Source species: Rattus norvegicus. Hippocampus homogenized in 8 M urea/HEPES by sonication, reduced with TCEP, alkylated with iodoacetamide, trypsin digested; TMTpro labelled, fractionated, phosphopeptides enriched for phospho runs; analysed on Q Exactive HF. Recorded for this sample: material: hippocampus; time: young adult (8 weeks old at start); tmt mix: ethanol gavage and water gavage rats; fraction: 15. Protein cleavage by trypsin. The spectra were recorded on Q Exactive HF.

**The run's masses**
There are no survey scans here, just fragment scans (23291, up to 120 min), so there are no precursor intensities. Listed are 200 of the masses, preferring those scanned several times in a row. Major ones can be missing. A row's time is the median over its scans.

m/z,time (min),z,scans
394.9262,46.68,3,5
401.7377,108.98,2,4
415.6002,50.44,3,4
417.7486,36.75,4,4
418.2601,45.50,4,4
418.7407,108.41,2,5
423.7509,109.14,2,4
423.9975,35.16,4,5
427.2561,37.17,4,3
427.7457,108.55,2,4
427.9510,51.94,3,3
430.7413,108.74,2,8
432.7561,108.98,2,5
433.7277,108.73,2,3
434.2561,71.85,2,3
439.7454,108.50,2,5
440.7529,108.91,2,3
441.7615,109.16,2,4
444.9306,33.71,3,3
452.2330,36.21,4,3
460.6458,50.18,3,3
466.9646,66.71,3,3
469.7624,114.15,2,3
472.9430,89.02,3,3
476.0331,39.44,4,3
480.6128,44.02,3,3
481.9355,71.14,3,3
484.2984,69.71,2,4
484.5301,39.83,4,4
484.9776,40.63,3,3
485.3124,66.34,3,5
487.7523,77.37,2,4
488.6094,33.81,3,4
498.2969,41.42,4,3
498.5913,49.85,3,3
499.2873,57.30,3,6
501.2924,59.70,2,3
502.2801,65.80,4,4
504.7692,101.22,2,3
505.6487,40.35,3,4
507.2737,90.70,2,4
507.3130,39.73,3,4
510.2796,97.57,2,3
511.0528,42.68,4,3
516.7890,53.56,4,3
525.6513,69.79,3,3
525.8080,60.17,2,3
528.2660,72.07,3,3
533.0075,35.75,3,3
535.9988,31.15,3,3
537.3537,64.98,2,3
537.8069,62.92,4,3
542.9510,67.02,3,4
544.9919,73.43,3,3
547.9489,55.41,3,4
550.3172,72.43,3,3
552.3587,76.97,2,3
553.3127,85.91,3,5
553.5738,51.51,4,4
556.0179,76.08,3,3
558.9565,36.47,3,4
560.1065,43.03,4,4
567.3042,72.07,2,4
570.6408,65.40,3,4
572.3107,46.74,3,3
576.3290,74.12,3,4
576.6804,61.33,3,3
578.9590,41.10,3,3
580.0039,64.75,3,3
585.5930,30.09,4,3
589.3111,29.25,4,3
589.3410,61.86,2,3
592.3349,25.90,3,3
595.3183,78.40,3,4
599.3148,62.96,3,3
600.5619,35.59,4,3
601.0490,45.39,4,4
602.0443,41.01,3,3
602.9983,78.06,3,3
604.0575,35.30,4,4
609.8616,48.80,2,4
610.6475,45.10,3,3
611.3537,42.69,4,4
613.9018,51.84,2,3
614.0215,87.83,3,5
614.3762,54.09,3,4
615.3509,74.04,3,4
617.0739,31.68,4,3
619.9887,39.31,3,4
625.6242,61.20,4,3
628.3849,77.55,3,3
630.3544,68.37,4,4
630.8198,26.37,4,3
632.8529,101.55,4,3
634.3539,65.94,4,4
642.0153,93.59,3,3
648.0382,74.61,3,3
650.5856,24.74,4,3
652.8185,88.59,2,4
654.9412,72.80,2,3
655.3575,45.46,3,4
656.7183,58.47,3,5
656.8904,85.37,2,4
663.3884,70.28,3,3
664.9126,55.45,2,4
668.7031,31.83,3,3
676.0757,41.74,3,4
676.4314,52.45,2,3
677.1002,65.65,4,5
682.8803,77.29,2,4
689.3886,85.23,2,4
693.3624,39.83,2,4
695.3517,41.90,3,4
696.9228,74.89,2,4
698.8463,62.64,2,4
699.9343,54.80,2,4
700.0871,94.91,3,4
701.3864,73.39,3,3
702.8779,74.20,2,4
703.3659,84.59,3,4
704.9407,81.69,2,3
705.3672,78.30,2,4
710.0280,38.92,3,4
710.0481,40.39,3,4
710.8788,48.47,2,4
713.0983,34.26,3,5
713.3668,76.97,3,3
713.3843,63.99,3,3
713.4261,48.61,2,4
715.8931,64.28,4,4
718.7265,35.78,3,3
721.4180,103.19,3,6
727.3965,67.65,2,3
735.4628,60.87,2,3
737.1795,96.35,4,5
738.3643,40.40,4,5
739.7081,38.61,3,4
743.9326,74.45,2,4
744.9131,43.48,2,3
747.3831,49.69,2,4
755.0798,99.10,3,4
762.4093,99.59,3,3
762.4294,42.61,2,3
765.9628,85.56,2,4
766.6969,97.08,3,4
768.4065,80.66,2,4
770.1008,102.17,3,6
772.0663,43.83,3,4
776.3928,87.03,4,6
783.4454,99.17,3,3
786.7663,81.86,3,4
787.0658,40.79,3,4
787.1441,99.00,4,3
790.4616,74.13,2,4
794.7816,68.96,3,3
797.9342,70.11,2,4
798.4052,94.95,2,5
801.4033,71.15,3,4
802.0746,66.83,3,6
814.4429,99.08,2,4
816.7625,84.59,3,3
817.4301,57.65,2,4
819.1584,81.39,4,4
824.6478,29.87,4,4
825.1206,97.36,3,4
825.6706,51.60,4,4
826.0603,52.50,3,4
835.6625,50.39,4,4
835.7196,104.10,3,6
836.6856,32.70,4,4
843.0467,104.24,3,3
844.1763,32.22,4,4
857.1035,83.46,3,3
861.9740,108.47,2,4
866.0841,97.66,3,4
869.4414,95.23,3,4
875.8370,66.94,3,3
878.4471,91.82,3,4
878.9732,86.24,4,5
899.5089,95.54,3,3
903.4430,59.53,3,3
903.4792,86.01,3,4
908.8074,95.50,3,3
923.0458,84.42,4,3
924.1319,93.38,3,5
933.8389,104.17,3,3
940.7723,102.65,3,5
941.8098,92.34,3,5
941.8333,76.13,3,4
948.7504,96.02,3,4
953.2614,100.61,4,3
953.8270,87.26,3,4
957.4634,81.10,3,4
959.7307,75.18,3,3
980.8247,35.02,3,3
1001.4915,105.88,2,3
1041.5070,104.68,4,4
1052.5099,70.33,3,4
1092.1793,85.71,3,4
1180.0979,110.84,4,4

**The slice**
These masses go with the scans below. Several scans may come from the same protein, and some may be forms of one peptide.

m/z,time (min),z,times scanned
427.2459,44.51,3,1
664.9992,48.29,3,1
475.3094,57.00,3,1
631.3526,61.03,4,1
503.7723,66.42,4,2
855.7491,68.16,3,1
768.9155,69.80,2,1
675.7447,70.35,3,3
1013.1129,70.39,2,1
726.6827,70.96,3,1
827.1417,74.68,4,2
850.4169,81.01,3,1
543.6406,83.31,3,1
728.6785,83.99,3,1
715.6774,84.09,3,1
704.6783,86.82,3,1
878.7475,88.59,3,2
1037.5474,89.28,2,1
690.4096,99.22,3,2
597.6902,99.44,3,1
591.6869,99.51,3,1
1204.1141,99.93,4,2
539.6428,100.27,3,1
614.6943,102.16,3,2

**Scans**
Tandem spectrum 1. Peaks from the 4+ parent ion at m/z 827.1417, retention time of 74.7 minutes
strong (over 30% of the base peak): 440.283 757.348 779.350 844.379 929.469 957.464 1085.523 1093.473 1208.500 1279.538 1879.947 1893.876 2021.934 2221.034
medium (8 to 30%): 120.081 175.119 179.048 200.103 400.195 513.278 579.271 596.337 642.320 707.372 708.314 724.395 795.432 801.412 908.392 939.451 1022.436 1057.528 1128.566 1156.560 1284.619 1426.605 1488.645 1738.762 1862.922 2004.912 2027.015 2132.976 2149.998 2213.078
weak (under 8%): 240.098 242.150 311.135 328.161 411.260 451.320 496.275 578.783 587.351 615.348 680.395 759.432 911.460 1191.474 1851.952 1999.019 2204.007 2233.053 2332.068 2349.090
Ranking:
* [TMTpro]-RQDLEDSLQAQQYFADANEAESWMR | 0.90
Source protein: Spectrin alpha chain, non-erythrocytic 1 (Sptan1, P16086)
Identified fragments: 175.119 [y1], 579.271 [y4], 708.314 [y5], 779.350 [y6], 908.392 [y7], 1022.436 [y8], 1093.473 [y9], 1208.500 [y10], 1279.538 [y11], 1426.605 [y12], 1879.947 [b13], 2027.015 [b14], 2213.078 [b16], 1191.474 [y10-NH3], 1862.922 [b13-NH3], 1851.952 [a13], 1999.019 [a14], 328.161 [int. QAQ], 120.081 [imm. F]

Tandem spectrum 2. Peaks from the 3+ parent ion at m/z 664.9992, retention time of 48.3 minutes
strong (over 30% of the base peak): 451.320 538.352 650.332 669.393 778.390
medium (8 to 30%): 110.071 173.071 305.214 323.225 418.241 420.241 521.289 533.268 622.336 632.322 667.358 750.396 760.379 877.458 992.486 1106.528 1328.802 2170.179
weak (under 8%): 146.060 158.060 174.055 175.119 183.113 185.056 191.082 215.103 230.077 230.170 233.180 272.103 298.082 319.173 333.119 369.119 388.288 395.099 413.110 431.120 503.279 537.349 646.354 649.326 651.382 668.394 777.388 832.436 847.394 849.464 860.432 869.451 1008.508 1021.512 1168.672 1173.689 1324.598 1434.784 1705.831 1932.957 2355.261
Ranking:
* [TMTpro]-DTEQVDNW[Dioxidation]MSK[TMTpro] | 0.90
Source protein: Spectrin alpha chain, non-erythrocytic 1 (Sptan1, P16086)
Identified fragments: 451.320 [y1], 538.352 [y2], 669.393 [y3], 420.241 [b1], 521.289 [b2], 650.332 [b3], 778.390 [b4], 877.458 [b5], 992.486 [b6], 1106.528 [b7], 1324.598 [b8], 651.382 [y3-H2O], 869.451 [y4-H2O], 503.279 [b2-H2O], 632.322 [b3-H2O], 760.379 [b4-H2O], 860.432 [b5-NH3], 622.336 [a3], 750.396 [a4], 849.464 [a5], 215.103 [int. VD], 230.077 [int. DN], 333.119 [int. NW[Dioxidation]], 305.214 [tag ion]

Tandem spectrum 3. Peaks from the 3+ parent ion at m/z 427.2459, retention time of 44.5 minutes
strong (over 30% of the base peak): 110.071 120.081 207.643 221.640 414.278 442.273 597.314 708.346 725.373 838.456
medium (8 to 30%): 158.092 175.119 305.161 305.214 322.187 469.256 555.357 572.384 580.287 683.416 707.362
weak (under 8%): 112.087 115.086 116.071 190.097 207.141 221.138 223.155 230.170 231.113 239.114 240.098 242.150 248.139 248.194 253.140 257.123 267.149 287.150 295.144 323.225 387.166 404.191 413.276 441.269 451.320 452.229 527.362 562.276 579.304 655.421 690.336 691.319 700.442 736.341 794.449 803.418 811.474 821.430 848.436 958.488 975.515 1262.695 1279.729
Ranking:
* [TMTpro]-HLQQFFR | 0.99
Source protein: Spectrin alpha chain, non-erythrocytic 1 (Sptan1, P16086)
Identified fragments: 175.119 [y1], 322.187 [y2], 469.256 [y3], 597.314 [y4], 725.373 [y5], 838.456 [y6], 442.273 [b1], 221.640 [b1++], 555.357 [b2], 683.416 [b3], 811.474 [b4], 158.092 [y1-NH3], 305.161 [y2-NH3], 452.229 [y3-NH3], 579.304 [y4-H2O], 580.287 [y4-NH3], 708.346 [y5-NH3], 821.430 [y6-NH3], 794.449 [b4-NH3], 414.278 [a1], 527.362 [a2], 655.421 [a3], 1279.729 [p], 242.150 [int. LQ], 257.123 [int. QQ], 267.149 [int. FF-CO], 295.144 [int. FF], 404.191 [int. QQF], 110.071 [imm. H], 112.087 [imm. R-NH3], 120.081 [imm. F], 305.214 [tag ion]

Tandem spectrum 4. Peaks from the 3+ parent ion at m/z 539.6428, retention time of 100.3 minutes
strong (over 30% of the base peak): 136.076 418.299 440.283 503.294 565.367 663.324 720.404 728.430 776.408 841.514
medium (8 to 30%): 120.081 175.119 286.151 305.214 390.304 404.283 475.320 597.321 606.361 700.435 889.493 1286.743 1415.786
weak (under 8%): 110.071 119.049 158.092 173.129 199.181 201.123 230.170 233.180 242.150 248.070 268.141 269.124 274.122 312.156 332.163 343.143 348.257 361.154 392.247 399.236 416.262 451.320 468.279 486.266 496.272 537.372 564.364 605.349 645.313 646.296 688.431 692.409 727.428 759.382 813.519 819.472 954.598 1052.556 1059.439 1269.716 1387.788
Ranking:
* [TMTpro]-IFYILC[Carbamidomethyl]SLQR | 0.99
Source protein: F-box only protein 6 (Fbxo6, Q923V4)
Identified fragments: 175.119 [y1], 416.262 [y3], 503.294 [y4], 663.324 [y5], 332.163 [y5++], 776.408 [y6], 889.493 [y7], 1052.556 [y8], 418.299 [b1], 565.367 [b2], 728.430 [b3], 841.514 [b4], 954.598 [b5], 158.092 [y1-NH3], 286.151 [y2-NH3], 399.236 [y3-NH3], 486.266 [y4-NH3], 645.313 [y5-H2O], 646.296 [y5-NH3], 759.382 [y6-NH3], 390.304 [a1], 537.372 [a2], 700.435 [a3], 813.519 [a4], 173.129 [int. SL-CO], 201.123 [int. SL], 242.150 [int. LQ], 248.070 [int. C[Carbamidomethyl]S], 274.122 [int. LC[Carbamidomethyl]], 343.143 [int. LC[Carbamidomethyl]S-H2O], 361.154 [int. LC[Carbamidomethyl]S], 120.081 [imm. F], 136.076 [imm. Y], 305.214 [tag ion]

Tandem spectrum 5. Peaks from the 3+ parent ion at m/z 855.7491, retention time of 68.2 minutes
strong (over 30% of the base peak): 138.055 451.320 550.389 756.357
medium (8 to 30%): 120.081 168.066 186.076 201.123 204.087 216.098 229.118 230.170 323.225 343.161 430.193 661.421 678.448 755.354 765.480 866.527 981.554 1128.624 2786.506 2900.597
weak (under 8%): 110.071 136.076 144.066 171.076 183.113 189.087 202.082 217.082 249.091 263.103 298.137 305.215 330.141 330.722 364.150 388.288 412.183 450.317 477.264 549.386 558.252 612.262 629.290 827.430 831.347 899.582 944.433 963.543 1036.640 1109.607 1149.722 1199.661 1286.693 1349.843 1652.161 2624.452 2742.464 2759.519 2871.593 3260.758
Ranking:
* DLNSQADSLM[Oxidation]TSSAFDTSQVK[TMTpro] | 0.99
Source protein: Spectrin alpha chain, non-erythrocytic 1 (Sptan1, P16086)
Identified fragments: 451.320 [y1], 550.389 [y2], 678.448 [y3], 765.480 [y4], 866.527 [y5], 981.554 [y6], 1128.624 [y7], 1199.661 [y8], 1286.693 [y9], 229.118 [b2], 343.161 [b3], 430.193 [b4], 558.252 [b5], 629.290 [b6], 831.347 [b8], 944.433 [b9], 661.421 [y3-NH3], 963.543 [y6-H2O], 412.183 [b4-H2O], 612.262 [b6-NH3], 201.123 [a2], 171.076 [int. TS-H2O], 189.087 [int. TS], 202.082 [int. NS], 216.098 [int. SQ], 217.082 [int. DT], 249.091 [int. M[Oxidation]T], 263.103 [int. FD], 330.141 [int. NSQ], 364.150 [int. FDT], 120.081 [imm. F], 305.215 [tag ion]

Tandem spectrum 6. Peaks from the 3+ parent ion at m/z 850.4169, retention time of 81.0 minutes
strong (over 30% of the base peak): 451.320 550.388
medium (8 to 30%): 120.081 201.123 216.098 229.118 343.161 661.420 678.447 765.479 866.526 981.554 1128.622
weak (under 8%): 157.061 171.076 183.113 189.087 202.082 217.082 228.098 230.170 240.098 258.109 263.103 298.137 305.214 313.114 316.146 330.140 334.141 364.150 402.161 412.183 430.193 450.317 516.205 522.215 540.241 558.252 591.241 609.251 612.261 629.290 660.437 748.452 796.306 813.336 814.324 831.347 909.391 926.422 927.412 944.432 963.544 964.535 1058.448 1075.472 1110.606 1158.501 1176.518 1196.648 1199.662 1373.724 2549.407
Against scan 5, the neutral mass is about 16.00 Da lighter. The peaks in common include that scan's y1, y2, y3, y4, y5, y6, y7 and y8.
Ranking:
* DLNSQADSLMTSSAFDTSQVK[TMTpro] | 0.99
Source protein: Spectrin alpha chain, non-erythrocytic 1 (Sptan1, P16086)
Identified fragments: 451.320 [y1], 550.388 [y2], 678.447 [y3], 765.479 [y4], 866.526 [y5], 981.554 [y6], 1128.622 [y7], 1199.662 [y8], 1373.724 [y10], 229.118 [b2], 343.161 [b3], 430.193 [b4], 558.252 [b5], 629.290 [b6], 831.347 [b8], 944.432 [b9], 1075.472 [b10], 1176.518 [b11], 660.437 [y3-H2O], 661.420 [y3-NH3], 748.452 [y4-NH3], 963.544 [y6-H2O], 964.535 [y6-NH3], 1110.606 [y7-H2O], 412.183 [b4-H2O], 540.241 [b5-H2O], 612.261 [b6-NH3], 813.336 [b8-H2O], 814.324 [b8-NH3], 926.422 [b9-H2O], 927.412 [b9-NH3], 1058.448 [b10-NH3], 1158.501 [b11-H2O], 201.123 [a2], 171.076 [int. TS-H2O], 189.087 [int. TS], 202.082 [int. NS], 216.098 [int. SQ], 217.082 [int. DT], 263.103 [int. FD], 330.140 [int. NSQ], 334.141 [int. AFD], 364.150 [int. FDT], 402.161 [int. SQAD], 120.081 [imm. F], 305.214 [tag ion]

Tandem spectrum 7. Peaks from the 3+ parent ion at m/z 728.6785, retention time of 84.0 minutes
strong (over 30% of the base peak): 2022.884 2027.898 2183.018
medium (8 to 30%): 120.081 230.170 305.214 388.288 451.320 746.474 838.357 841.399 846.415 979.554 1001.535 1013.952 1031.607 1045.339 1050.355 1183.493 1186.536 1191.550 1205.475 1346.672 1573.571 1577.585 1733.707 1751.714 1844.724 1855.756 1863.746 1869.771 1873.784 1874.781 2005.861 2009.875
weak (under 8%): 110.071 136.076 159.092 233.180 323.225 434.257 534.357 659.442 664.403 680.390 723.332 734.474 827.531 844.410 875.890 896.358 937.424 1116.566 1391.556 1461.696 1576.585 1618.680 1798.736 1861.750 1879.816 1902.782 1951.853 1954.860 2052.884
Ranking:
* [TMTpro]-EC[Carbamidomethyl]EDVMDWINDK[TMTpro], carrying a sodium ion in place of a proton (+21.982 Da) at an undetermined site | 0.90
Source protein: Spectrin alpha chain, non-erythrocytic 1 (Sptan1, P16086)
Identified fragments: 451.320 [y1], 680.390 [y3], 979.554 [y5], 1116.566 [y6], 1346.672 [y8], 1461.696 [y9], 875.890 [y11++], 434.257 [b1], 723.332 [b3], 838.357 [b4], 937.424 [b5], 1205.475 [b7], 1391.556 [b8], 1618.680 [b10], 1733.707 [b11], 159.092 [imm. W], 305.214 [tag ion]

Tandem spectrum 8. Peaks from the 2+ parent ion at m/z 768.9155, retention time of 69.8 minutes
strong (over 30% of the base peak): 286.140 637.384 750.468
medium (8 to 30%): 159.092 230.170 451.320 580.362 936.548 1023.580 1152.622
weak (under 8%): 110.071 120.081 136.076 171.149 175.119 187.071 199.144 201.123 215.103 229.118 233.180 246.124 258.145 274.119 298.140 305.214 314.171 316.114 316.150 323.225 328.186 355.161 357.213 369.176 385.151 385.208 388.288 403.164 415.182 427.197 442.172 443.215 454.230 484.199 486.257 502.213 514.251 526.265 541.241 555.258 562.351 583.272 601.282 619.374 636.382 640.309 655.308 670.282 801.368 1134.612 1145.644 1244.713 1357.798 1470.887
Ranking:
* ADVVESWIGEK[TMTpro] | 0.99
Source protein: Spectrin alpha chain, non-erythrocytic 1 (Sptan1, P16086)
Identified fragments: 451.320 [y1], 580.362 [y2], 637.384 [y3], 750.468 [y4], 936.548 [y5], 1023.580 [y6], 1152.622 [y7], 187.071 [b2], 286.140 [b3], 385.208 [b4], 514.251 [b5], 601.282 [b6], 562.351 [y2-H2O], 619.374 [y3-H2O], 1134.612 [y7-H2O], 583.272 [b6-H2O], 258.145 [a3], 357.213 [a4], 486.257 [a5], 171.149 [int. VV-CO], 199.144 [int. VV], 201.123 [int. VE-CO], 215.103 [int. DV], 229.118 [int. VE], 246.124 [int. SW-CO], 274.119 [int. SW], 298.140 [int. VES-H2O], 314.171 [int. DVV], 316.150 [int. VES], 328.186 [int. VVE], 385.151 [int. ESW-H2O], 403.164 [int. ESW], 443.215 [int. DVVE], 159.092 [imm. W], 305.214 [tag ion]

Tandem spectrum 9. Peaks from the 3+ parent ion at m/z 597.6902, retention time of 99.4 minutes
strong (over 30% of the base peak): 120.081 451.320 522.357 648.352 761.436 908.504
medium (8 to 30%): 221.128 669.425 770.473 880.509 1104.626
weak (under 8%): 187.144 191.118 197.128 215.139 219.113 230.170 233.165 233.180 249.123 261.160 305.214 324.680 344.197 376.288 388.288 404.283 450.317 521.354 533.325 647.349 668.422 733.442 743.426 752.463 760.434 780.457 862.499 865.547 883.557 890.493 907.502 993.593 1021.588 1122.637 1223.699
Ranking:
* [TMTpro]-VEDLFLTFAK[TMTpro] | 0.99
Source protein: Spectrin alpha chain, non-erythrocytic 1 (Sptan1, P16086)
Identified fragments: 451.320 [y1], 522.357 [y2], 669.425 [y3], 770.473 [y4], 883.557 [y5], 404.283 [b1], 533.325 [b2], 648.352 [b3], 761.436 [b4], 908.504 [b5], 1021.588 [b6], 1122.637 [b7], 752.463 [y4-H2O], 865.547 [y5-H2O], 743.426 [b4-H2O], 890.493 [b5-H2O], 1104.626 [b7-H2O], 376.288 [a1], 733.442 [a4], 880.509 [a5], 993.593 [a6], 187.144 [int. LT-CO], 191.118 [int. FA-CO], 197.128 [int. LT-H2O], 215.139 [int. LT], 219.113 [int. FA], 221.128 [int. TF-CO], 233.165 [int. LF-CO], 249.123 [int. TF], 261.160 [int. LF], 120.081 [imm. F], 305.214 [tag ion]

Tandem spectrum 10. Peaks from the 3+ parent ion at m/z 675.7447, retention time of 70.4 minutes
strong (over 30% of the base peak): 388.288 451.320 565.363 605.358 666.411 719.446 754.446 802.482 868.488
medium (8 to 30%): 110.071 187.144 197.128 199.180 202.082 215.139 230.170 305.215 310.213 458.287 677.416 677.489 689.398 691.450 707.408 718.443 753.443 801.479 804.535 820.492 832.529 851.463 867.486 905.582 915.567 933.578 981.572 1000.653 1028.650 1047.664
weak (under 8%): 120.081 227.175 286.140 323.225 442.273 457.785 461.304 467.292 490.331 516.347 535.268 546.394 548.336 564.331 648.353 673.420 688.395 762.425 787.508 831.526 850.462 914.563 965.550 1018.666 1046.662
Ranking:
* K[TMTpro]GDILTLLNSTNK[TMTpro] | 0.85
* [TMTpro]-KGDILTLLNSTNK[TMTpro] | 0.15
Source protein: Spectrin alpha chain, non-erythrocytic 1 (Sptan1, P16086)
Identified fragments under the best match: 451.320 [y1], 565.363 [y2], 666.411 [y3], 753.443 [y4], 867.486 [y5], 490.331 [b2], 605.358 [b3], 718.443 [b4], 831.526 [b5], 548.336 [y2-NH3], 850.462 [y5-NH3], 914.563 [b6-H2O], 457.785 [b6-H2O++], 286.140 [int. GDI], 305.215 [tag ion]

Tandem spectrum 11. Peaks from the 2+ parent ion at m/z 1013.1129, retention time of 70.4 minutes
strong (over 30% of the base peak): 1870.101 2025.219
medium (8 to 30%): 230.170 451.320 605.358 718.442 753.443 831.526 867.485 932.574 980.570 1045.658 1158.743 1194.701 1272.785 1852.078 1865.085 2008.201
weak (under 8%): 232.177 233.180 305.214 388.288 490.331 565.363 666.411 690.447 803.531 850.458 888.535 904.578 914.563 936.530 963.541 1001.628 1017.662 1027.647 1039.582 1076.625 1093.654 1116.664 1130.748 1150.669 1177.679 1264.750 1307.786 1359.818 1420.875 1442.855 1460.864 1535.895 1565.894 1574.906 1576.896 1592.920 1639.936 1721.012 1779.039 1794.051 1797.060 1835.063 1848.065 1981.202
The same neutral mass as scan 10, in a different charge state and at about the same time. Shared peaks include scan 10's b3, b4, b5, y1, y2, y3, y4 and y5.
Ranking:
* K[TMTpro]GDILTLLNSTNK[TMTpro] | 0.85
* [TMTpro]-KGDILTLLNSTNK[TMTpro] | 0.10
Source protein: Spectrin alpha chain, non-erythrocytic 1 (Sptan1, P16086)
Identified fragments under the best match: 451.320 [y1], 565.363 [y2], 666.411 [y3], 753.443 [y4], 867.485 [y5], 980.570 [y6], 1093.654 [y7], 1194.701 [y8], 1307.786 [y9], 1420.875 [y10], 1535.895 [y11], 1592.920 [y12], 490.331 [b2], 605.358 [b3], 718.442 [b4], 831.526 [b5], 932.574 [b6], 1045.658 [b7], 1158.743 [b8], 1272.785 [b9], 1359.818 [b10], 1460.864 [b11], 1574.906 [b12], 850.458 [y5-NH3], 963.541 [y6-NH3], 1076.625 [y7-NH3], 1177.679 [y8-NH3], 914.563 [b6-H2O], 1027.647 [b7-H2O], 1442.855 [b11-H2O], 690.447 [a4], 803.531 [a5], 904.578 [a6], 1017.662 [a7], 1130.748 [a8], 2025.219 [p], 305.214 [tag ion]

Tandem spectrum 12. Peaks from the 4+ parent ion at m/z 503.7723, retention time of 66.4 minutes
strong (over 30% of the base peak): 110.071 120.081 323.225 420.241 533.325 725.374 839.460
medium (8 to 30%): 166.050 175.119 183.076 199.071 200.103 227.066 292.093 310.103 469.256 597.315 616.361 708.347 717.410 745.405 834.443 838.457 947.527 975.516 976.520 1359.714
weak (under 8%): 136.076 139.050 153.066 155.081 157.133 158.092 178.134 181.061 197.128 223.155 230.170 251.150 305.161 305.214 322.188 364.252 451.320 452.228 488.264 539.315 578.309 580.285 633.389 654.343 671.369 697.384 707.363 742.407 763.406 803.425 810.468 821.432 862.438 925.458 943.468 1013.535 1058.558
Against scan 3, the neutral mass is about 732.34 Da heavier. The peaks in common include that scan's y1, y2, y3, y4, y5 and y6.
Ranking:
* [TMTpro]-AQLADSFHLQQFFR | 0.99
Source protein: Spectrin alpha chain, non-erythrocytic 1 (Sptan1, P16086)
Identified fragments: 175.119 [y1], 322.188 [y2], 469.256 [y3], 597.315 [y4], 725.374 [y5], 838.457 [y6], 975.516 [y7], 488.264 [y7++], 158.092 [y1-NH3], 305.161 [y2-NH3], 452.228 [y3-NH3], 580.285 [y4-NH3], 708.347 [y5-NH3], 821.432 [y6-NH3], 763.406 [b11-H2O++], 110.071 [imm. H], 120.081 [imm. F], 305.214 [tag ion]

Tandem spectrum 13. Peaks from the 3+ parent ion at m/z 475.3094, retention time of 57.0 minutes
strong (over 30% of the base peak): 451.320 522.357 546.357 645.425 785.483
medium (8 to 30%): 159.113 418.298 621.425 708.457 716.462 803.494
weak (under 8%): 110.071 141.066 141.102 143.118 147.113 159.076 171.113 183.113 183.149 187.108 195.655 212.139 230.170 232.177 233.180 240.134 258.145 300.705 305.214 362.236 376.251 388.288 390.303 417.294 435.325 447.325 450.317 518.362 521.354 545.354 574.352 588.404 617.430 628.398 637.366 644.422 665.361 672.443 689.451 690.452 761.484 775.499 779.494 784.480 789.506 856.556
Ranking:
* [TMTpro]-LQVASVAK[TMTpro] | 0.99
Source protein: Opposite strand transcription unit to Stag3 (Castor2, A6J0K8)
Identified fragments: 451.320 [y1], 522.357 [y2], 621.425 [y3], 708.457 [y4], 779.494 [y5], 418.298 [b1], 546.357 [b2], 645.425 [b3], 716.462 [b4], 803.494 [b5], 690.452 [y4-H2O], 761.484 [y5-H2O], 628.398 [b3-NH3], 785.483 [b5-H2O], 390.303 [a1], 518.362 [a2], 617.430 [a3], 775.499 [a5], 141.066 [int. AS-H2O], 143.118 [int. VA-CO], 159.076 [int. AS], 159.113 [int. SV-CO], 171.113 [int. VA], 187.108 [int. SV], 240.134 [int. VAS-H2O], 258.145 [int. VAS], 305.214 [tag ion]

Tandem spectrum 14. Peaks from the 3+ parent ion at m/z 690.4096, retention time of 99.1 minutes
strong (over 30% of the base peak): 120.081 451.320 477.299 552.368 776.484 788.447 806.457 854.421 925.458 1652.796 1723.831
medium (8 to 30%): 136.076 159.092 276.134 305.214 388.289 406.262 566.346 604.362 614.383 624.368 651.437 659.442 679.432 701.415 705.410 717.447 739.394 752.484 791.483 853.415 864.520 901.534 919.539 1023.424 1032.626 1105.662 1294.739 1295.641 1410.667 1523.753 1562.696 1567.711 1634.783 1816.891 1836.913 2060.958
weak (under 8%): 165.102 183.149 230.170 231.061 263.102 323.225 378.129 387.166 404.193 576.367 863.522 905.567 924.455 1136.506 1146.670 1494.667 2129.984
Ranking:
* [TMTpro]-SLAETLLNFPLDK[TMTpro] | 0.99
Source protein: Exonuclease 3'-5' domain-containing protein 2 (Exd2, B2GUW4)
Identified fragments: 451.320 [y1], 566.346 [y2], 679.432 [y3], 776.484 [y4], 576.367 [b3], 705.410 [b4], 806.457 [b5], 919.539 [b6], 1032.626 [b7], 1146.670 [b8], 788.447 [b5-H2O], 901.534 [b6-H2O], 120.081 [imm. F], 305.214 [tag ion]

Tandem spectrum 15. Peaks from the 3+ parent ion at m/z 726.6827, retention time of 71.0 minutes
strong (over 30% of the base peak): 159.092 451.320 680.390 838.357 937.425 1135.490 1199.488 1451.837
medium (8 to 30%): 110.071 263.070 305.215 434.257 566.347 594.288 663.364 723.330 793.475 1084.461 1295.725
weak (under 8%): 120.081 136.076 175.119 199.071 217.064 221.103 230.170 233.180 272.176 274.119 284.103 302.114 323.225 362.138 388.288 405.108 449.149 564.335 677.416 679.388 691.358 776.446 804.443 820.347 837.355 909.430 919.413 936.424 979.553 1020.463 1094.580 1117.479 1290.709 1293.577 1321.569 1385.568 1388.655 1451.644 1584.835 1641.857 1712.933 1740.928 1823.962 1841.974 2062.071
Compared with scan 7, this peptide measures about 5.99 Da lighter. Shared peaks include that scan's b1, b3, b4, b5, y1, y3 and y5. Shifted by that mass: that scan's b7 to 1199.488, b8 to 1385.568.
Ranking:
* [TMTpro]-EC[Carbamidomethyl]EDVM[Oxidation]DWINDK[TMTpro] | 0.99
Source protein: Spectrin alpha chain, non-erythrocytic 1 (Sptan1, P16086)
Identified fragments: 451.320 [y1], 566.347 [y2], 680.390 [y3], 793.475 [y4], 979.553 [y5], 1094.580 [y6], 434.257 [b1], 594.288 [b2], 723.330 [b3], 838.357 [b4], 937.425 [b5], 1084.461 [b6], 1199.488 [b7], 1385.568 [b8], 663.364 [y3-NH3], 776.446 [y4-NH3], 820.347 [b4-H2O], 919.413 [b5-H2O], 1020.463 [b6-CH4SO], 1135.490 [b7-CH4SO], 1321.569 [b8-CH4SO], 909.430 [a5], 263.070 [int. M[Oxidation]D], 274.119 [int. DW-CO], 302.114 [int. DW], 362.138 [int. DVM[Oxidation]], 405.108 [int. C[Carbamidomethyl]ED], 449.149 [int. M[Oxidation]DW], 159.092 [imm. W], 305.215 [tag ion]

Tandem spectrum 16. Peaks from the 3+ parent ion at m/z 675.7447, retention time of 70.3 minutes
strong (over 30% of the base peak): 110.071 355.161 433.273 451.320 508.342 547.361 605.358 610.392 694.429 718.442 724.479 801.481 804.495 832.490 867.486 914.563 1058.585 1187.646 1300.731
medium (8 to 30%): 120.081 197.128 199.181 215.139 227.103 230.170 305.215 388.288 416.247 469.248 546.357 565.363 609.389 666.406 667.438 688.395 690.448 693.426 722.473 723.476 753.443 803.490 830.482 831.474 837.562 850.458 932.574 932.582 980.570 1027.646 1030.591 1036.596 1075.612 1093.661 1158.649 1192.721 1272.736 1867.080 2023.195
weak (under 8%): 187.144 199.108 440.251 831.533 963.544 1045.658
Same precursor as scan 10 and at about the same time. Recurring here: scan 10's b3, b4, b5, y1, y2, y3, y4 and y5.
Ranking:
* K[TMTpro]GDILTLLNSTNK[TMTpro] | 0.95
* [TMTpro]-KGDILTLLNSTNK[TMTpro] | 0.05
Source protein: Spectrin alpha chain, non-erythrocytic 1 (Sptan1, P16086)
Identified fragments under the best match: 451.320 [y1], 565.363 [y2], 666.406 [y3], 753.443 [y4], 867.486 [y5], 980.570 [y6], 1093.661 [y7], 605.358 [b3], 718.442 [b4], 831.533 [b5], 932.574 [b6], 1045.658 [b7], 850.458 [y5-NH3], 963.544 [y6-NH3], 914.563 [b6-H2O], 1027.646 [b7-H2O], 690.448 [a4], 305.215 [tag ion]

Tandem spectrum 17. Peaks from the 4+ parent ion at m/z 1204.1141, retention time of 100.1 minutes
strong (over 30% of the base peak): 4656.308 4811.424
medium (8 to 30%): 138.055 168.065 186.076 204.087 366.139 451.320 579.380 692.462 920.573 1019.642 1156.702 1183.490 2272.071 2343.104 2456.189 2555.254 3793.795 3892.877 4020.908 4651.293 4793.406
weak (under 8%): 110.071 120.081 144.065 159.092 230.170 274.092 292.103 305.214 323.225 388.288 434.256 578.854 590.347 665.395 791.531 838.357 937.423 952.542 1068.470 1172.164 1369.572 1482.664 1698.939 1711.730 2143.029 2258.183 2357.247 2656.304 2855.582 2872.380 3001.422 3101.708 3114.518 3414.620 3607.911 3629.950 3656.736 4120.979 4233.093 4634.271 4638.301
Against scan 7, this peptide measures about 2629.41 Da heavier. Recurring here: that scan's b1, b4, b5 and y1.
Ranking:
* [TMTpro]-EC[Carbamidomethyl]EDVMDWINDK[TMTpro]EAIVTSEELGQDLEHVEVLQK[TMTpro] | 0.99
Source protein: Spectrin alpha chain, non-erythrocytic 1 (Sptan1, P16086)
Identified fragments: 451.320 [y1], 579.380 [y2], 692.462 [y3], 791.531 [y4], 920.573 [y5], 1019.642 [y6], 1156.702 [y7], 578.854 [y7++], 1698.939 [y12], 2258.183 [y17], 2357.247 [y18], 434.256 [b1], 838.357 [b4], 937.423 [b5], 1068.470 [b6], 1183.490 [b7], 1369.572 [b8], 1482.664 [b9], 1711.730 [b11], 110.071 [imm. H], 159.092 [imm. W], 305.214 [tag ion]

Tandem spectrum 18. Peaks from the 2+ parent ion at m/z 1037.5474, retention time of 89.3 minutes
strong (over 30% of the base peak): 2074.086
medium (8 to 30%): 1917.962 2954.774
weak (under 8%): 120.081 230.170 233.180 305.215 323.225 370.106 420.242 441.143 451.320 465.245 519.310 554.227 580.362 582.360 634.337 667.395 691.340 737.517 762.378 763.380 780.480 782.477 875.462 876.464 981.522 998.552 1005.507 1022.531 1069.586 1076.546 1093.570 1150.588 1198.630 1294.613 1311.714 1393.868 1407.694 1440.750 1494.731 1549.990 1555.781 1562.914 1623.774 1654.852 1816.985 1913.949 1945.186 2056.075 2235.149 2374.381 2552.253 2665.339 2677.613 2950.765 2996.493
Ranking:
* [TMTpro]-DVDEIEAW[Dioxidation]ISEK[TMTpro] | 0.90
Source protein: Spectrin alpha chain, non-erythrocytic 1 (Sptan1, P16086)
Identified fragments: 451.320 [y1], 580.362 [y2], 667.395 [y3], 780.480 [y4], 998.552 [y5], 1069.586 [y6], 1198.630 [y7], 1311.714 [y8], 1440.750 [y9], 1555.781 [y10], 1654.852 [y11], 420.242 [b1], 519.310 [b2], 634.337 [b3], 763.380 [b4], 876.464 [b5], 1005.507 [b6], 1076.546 [b7], 1294.613 [b8], 1407.694 [b9], 1494.731 [b10], 1623.774 [b11], 981.522 [y5-NH3], 2074.086 [p], 305.215 [tag ion]

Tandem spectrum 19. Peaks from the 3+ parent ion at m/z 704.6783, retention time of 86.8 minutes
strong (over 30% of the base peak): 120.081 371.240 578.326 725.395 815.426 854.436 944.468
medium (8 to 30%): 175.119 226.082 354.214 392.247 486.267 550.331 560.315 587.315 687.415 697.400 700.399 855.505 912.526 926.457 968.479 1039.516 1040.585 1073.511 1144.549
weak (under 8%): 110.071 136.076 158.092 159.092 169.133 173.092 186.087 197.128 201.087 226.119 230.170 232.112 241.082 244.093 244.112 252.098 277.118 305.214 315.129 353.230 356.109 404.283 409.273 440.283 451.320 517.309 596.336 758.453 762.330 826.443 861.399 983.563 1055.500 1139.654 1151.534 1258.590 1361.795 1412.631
Ranking:
* [TMTpro]-SWFENAEEDLTDPVR | 0.99
Source protein: Spectrin alpha chain, non-erythrocytic 1 (Sptan1, P16086)
Identified fragments: 175.119 [y1], 371.240 [y3], 486.267 [y4], 587.315 [y5], 700.399 [y6], 815.426 [y7], 944.468 [y8], 1073.511 [y9], 1144.549 [y10], 1258.590 [y11], 392.247 [b1], 578.326 [b2], 725.395 [b3], 854.436 [b4], 968.479 [b5], 1039.516 [b6], 1412.631 [b9], 158.092 [y1-NH3], 353.230 [y3-H2O], 354.214 [y3-NH3], 926.457 [y8-H2O], 1055.500 [y9-H2O], 560.315 [b2-H2O], 1151.534 [b7-NH3], 550.331 [a2], 697.400 [a3], 826.443 [a4], 169.133 [int. PV-CO], 173.092 [int. AE-CO], 186.087 [int. NA], 197.128 [int. PV], 201.087 [int. AE], 226.082 [int. EN-H2O], 244.093 [int. EN], 277.118 [int. FE], 315.129 [int. ENA], 120.081 [imm. F], 159.092 [imm. W], 305.214 [tag ion]

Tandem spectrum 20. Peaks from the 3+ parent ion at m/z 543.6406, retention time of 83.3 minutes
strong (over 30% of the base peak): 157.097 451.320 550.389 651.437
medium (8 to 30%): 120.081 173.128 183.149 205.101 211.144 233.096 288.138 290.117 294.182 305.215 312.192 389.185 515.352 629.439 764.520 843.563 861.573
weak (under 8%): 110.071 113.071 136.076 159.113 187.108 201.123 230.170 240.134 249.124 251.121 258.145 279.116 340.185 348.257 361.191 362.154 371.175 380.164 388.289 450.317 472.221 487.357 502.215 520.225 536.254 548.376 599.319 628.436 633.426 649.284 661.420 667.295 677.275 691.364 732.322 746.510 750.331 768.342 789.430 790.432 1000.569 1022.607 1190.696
Ranking:
* TMGVMFTPLTVK[TMTpro] | 0.99
Source protein: Eukaryotic translation initiation factor 3 subunit F (Eif3f, D4AC36)
Identified fragments: 451.320 [y1], 550.389 [y2], 651.437 [y3], 764.520 [y4], 861.573 [y5], 233.096 [b2], 290.117 [b3], 389.185 [b4], 520.225 [b5], 667.295 [b6], 768.342 [b7], 633.426 [y3-H2O], 746.510 [y4-H2O], 843.563 [y5-H2O], 371.175 [b4-H2O], 502.215 [b5-H2O], 649.284 [b6-H2O], 750.331 [b7-H2O], 205.101 [a2], 361.191 [a4], 157.097 [int. GV], 173.128 [int. TV-CO], 183.149 [int. PL-CO], 201.123 [int. TV], 211.144 [int. PL], 249.124 [int. FT], 251.121 [int. MF-CO], 279.116 [int. MF], 288.138 [int. MGV], 294.182 [int. TPL-H2O], 312.192 [int. TPL], 362.154 [int. MFT-H2O], 380.164 [int. MFT], 120.081 [imm. F], 305.215 [tag ion]

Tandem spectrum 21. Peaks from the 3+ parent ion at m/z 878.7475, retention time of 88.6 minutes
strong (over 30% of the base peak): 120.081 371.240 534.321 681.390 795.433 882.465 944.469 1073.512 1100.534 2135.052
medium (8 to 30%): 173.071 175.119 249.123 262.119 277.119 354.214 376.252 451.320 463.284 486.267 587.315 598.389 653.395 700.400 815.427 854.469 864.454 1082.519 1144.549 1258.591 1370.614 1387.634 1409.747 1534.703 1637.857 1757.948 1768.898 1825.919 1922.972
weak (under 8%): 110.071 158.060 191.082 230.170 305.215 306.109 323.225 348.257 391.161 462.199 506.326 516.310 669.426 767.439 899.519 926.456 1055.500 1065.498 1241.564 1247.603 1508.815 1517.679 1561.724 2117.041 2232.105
Relative to scan 19, the neutral mass is about 522.21 Da heavier. Recurring here: that scan's y4, y5, y6, y7, y8, y9, y10 and y11. Shifted by that mass: that scan's b2 to 1100.534 (b7 here), b3 to 1247.603 (b8 here), b6 to 1561.724 (b11 here).
Ranking:
* [TMTpro]-ASAFNSW[Dioxidation]FENAEEDLTDPVR | 0.90
Source protein: Spectrin alpha chain, non-erythrocytic 1 (Sptan1, P16086)
Identified fragments: 175.119 [y1], 371.240 [y3], 486.267 [y4], 587.315 [y5], 700.400 [y6], 815.427 [y7], 944.469 [y8], 1073.512 [y9], 1144.549 [y10], 1258.591 [y11], 1387.634 [y12], 1534.703 [y13], 376.252 [b1], 463.284 [b2], 534.321 [b3], 681.390 [b4], 795.433 [b5], 882.465 [b6], 1100.534 [b7], 1247.603 [b8], 1561.724 [b11], 354.214 [y3-NH3], 926.456 [y8-H2O], 1055.500 [y9-H2O], 1241.564 [y11-NH3], 1370.614 [y12-NH3], 1517.679 [y13-NH3], 516.310 [b3-H2O], 864.454 [b6-H2O], 1082.519 [b7-H2O], 348.257 [a1], 506.326 [a3], 653.395 [a4], 767.439 [a5], 854.469 [a6], 249.123 [int. FE-CO], 262.119 [int. FN], 277.119 [int. FE], 306.109 [int. SW[Dioxidation]], 391.161 [int. FEN], 462.199 [int. FENA], 120.081 [imm. F], 305.215 [tag ion]

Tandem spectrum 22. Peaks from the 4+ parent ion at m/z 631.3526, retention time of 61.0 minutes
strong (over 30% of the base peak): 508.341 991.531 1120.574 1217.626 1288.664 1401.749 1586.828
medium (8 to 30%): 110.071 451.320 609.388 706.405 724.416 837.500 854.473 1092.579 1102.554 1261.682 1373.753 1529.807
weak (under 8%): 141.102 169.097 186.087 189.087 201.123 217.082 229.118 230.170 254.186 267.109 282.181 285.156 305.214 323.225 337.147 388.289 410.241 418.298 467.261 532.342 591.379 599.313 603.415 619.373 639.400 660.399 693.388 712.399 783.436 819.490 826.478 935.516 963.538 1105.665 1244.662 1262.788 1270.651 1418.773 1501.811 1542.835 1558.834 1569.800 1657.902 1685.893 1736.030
Ranking:
* RLEAELAAHEPAIQGVLDTGK[TMTpro] | 0.99
Source protein: Spectrin alpha chain, non-erythrocytic 1 (Sptan1, P16086)
Identified fragments: 451.320 [y1], 508.341 [y2], 609.388 [y3], 724.416 [y4], 837.500 [y5], 599.313 [b5], 712.399 [b6], 783.436 [b7], 854.473 [b8], 991.531 [b9], 1120.574 [b10], 1217.626 [b11], 1288.664 [b12], 1401.749 [b13], 1529.807 [b14], 1586.828 [b15], 1685.893 [b16], 591.379 [y3-H2O], 706.405 [y4-H2O], 819.490 [y5-H2O], 1102.554 [b10-H2O], 1270.651 [b12-H2O], 1569.800 [b15-NH3], 826.478 [a8], 963.538 [a9], 1092.579 [a10], 1373.753 [a13], 1501.811 [a14], 1558.834 [a15], 1657.902 [a16], 141.102 [int. PA-CO], 169.097 [int. PA], 186.087 [int. QG], 189.087 [int. DT-CO], 201.123 [int. LD-CO], 217.082 [int. DT], 229.118 [int. LD], 267.109 [int. HE], 282.181 [int. PAI], 285.156 [int. QGV], 410.241 [int. PAIQ], 467.261 [int. PAIQG], 110.071 [imm. H], 305.214 [tag ion]

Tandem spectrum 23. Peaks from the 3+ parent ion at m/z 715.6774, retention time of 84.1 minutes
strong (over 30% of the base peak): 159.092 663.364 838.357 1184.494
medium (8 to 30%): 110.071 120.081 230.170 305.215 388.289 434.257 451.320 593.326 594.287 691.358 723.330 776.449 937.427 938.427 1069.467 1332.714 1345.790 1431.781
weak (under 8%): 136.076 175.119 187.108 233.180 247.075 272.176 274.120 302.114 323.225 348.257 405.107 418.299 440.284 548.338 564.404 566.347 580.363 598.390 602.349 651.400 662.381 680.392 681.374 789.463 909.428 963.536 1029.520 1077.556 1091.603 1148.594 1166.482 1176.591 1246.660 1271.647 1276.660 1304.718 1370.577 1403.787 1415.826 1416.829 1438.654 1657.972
Ranking: no confident match

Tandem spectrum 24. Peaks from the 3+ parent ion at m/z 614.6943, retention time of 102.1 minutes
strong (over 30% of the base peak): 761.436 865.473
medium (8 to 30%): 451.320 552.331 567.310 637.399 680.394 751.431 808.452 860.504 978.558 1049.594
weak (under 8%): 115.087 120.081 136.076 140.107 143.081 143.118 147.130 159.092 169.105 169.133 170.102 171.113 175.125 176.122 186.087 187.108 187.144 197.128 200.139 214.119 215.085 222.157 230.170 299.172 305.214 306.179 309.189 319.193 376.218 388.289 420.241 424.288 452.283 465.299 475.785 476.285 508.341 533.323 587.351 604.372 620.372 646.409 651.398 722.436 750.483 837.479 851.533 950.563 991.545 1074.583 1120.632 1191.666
Ranking:
* [TMTpro]-DLIDVMTLWK[TMTpro] | 0.99
Source protein: F-box only protein 6 (Fbxo6, Q923V4)
Identified fragments: 451.320 [y1], 637.399 [y2], 750.483 [y3], 851.533 [y4], 420.241 [b1], 533.323 [b2], 646.409 [b3], 761.436 [b4], 860.504 [b5], 991.545 [b6], 620.372 [y2-NH3], 1074.583 [b7-H2O], 159.092 [imm. W], 305.214 [tag ion]

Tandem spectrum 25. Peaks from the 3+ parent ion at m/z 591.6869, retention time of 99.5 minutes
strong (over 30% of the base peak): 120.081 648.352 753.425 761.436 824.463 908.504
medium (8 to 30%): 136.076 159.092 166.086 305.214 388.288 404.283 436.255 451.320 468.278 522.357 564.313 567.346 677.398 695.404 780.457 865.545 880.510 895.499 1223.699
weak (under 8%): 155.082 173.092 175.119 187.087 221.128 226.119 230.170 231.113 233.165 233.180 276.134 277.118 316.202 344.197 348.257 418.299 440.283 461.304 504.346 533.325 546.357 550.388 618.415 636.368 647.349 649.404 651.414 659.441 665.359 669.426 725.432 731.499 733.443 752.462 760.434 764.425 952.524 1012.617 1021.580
Compared with scan 9, this peptide measures about 18.01 Da lighter. Shared peaks include scan 9's b2, b3, b4, b5, b6, y1, y2 and y3. Shifted by that mass: scan 9's y4 to 752.462, y5 to 865.545.
Ranking:
* [TMTpro]-VEDLFLT[Dehydrated]FAK[TMTpro] | 0.90
Source protein: Spectrin alpha chain, non-erythrocytic 1 (Sptan1, P16086)
Identified fragments: 451.320 [y1], 522.357 [y2], 669.426 [y3], 752.462 [y4], 865.545 [y5], 1012.617 [y6], 404.283 [b1], 533.325 [b2], 648.352 [b3], 761.436 [b4], 908.504 [b5], 1021.580 [b6], 504.346 [y2-H2O], 651.414 [y3-H2O], 1223.699 [y8-NH3], 733.443 [a4], 880.510 [a5], 231.113 [int. T[Dehydrated]F], 344.197 [int. FLT[Dehydrated]], 120.081 [imm. F], 305.214 [tag ion]

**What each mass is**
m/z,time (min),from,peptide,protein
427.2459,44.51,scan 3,[TMTpro]-HLQQFFR,Sptan1
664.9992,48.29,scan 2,[TMTpro]-DTEQVDNW[Dioxidation]MSK[TMTpro],Sptan1
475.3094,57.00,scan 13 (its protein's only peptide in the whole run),[TMTpro]-LQVASVAK[TMTpro],Castor2 (rests on one peptide)
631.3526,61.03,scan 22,RLEAELAAHEPAIQGVLDTGK[TMTpro],Sptan1
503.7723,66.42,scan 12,[TMTpro]-AQLADSFHLQQFFR,Sptan1
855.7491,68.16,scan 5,DLNSQADSLM[Oxidation]TSSAFDTSQVK[TMTpro],Sptan1
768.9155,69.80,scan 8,ADVVESWIGEK[TMTpro],Sptan1
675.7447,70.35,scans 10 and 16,K[TMTpro]GDILTLLNSTNK[TMTpro] (site uncertain),Sptan1
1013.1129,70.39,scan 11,K[TMTpro]GDILTLLNSTNK[TMTpro] (site uncertain),Sptan1
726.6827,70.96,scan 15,[TMTpro]-EC[Carbamidomethyl]EDVM[Oxidation]DWINDK[TMTpro],Sptan1
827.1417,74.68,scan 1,[TMTpro]-RQDLEDSLQAQQYFADANEAESWMR,Sptan1
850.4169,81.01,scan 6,DLNSQADSLMTSSAFDTSQVK[TMTpro],Sptan1
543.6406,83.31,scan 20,TMGVMFTPLTVK[TMTpro],Eif3f
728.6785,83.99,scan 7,[TMTpro]-EC[Carbamidomethyl]EDVMDWINDK[TMTpro] with a sodium ion in place of a proton (+21.982 Da) (unlocalised),Sptan1
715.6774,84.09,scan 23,unknown,-
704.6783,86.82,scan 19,[TMTpro]-SWFENAEEDLTDPVR,Sptan1
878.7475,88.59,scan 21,[TMTpro]-ASAFNSW[Dioxidation]FENAEEDLTDPVR,Sptan1
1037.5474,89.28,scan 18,[TMTpro]-DVDEIEAW[Dioxidation]ISEK[TMTpro],Sptan1
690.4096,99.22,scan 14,[TMTpro]-SLAETLLNFPLDK[TMTpro],Exd2
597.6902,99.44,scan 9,[TMTpro]-VEDLFLTFAK[TMTpro],Sptan1
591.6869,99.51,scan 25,[TMTpro]-VEDLFLT[Dehydrated]FAK[TMTpro],Sptan1
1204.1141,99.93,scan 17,[TMTpro]-EC[Carbamidomethyl]EDVMDWINDK[TMTpro]EAIVTSEELGQDLEHVEVLQK[TMTpro],Sptan1
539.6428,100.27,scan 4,[TMTpro]-IFYILC[Carbamidomethyl]SLQR,Fbxo6
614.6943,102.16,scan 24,[TMTpro]-DLIDVMTLWK[TMTpro],Fbxo6

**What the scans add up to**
- Scans 1, 2, 3, 5, 6, 7, 8, 9, 10, 11, 12, 15, 16, 17, 18, 19, 21, 22 and 25: 14 peptides of Spectrin alpha chain, non-erythrocytic 1 (Sptan1, P16086). These scans cover residues 157-189, 475-485, 567-580, 883-907, 990-1002, 1559-1570, 1716-1736, 1808-1828, 1985-1995, 2089-2098 and 2100-2119 of its 2472 residues.
- Scans 4 and 24: 2 peptides of F-box only protein 6 (Fbxo6, Q923V4). These scans cover residues 37-46 and 68-77 of its 284 residues.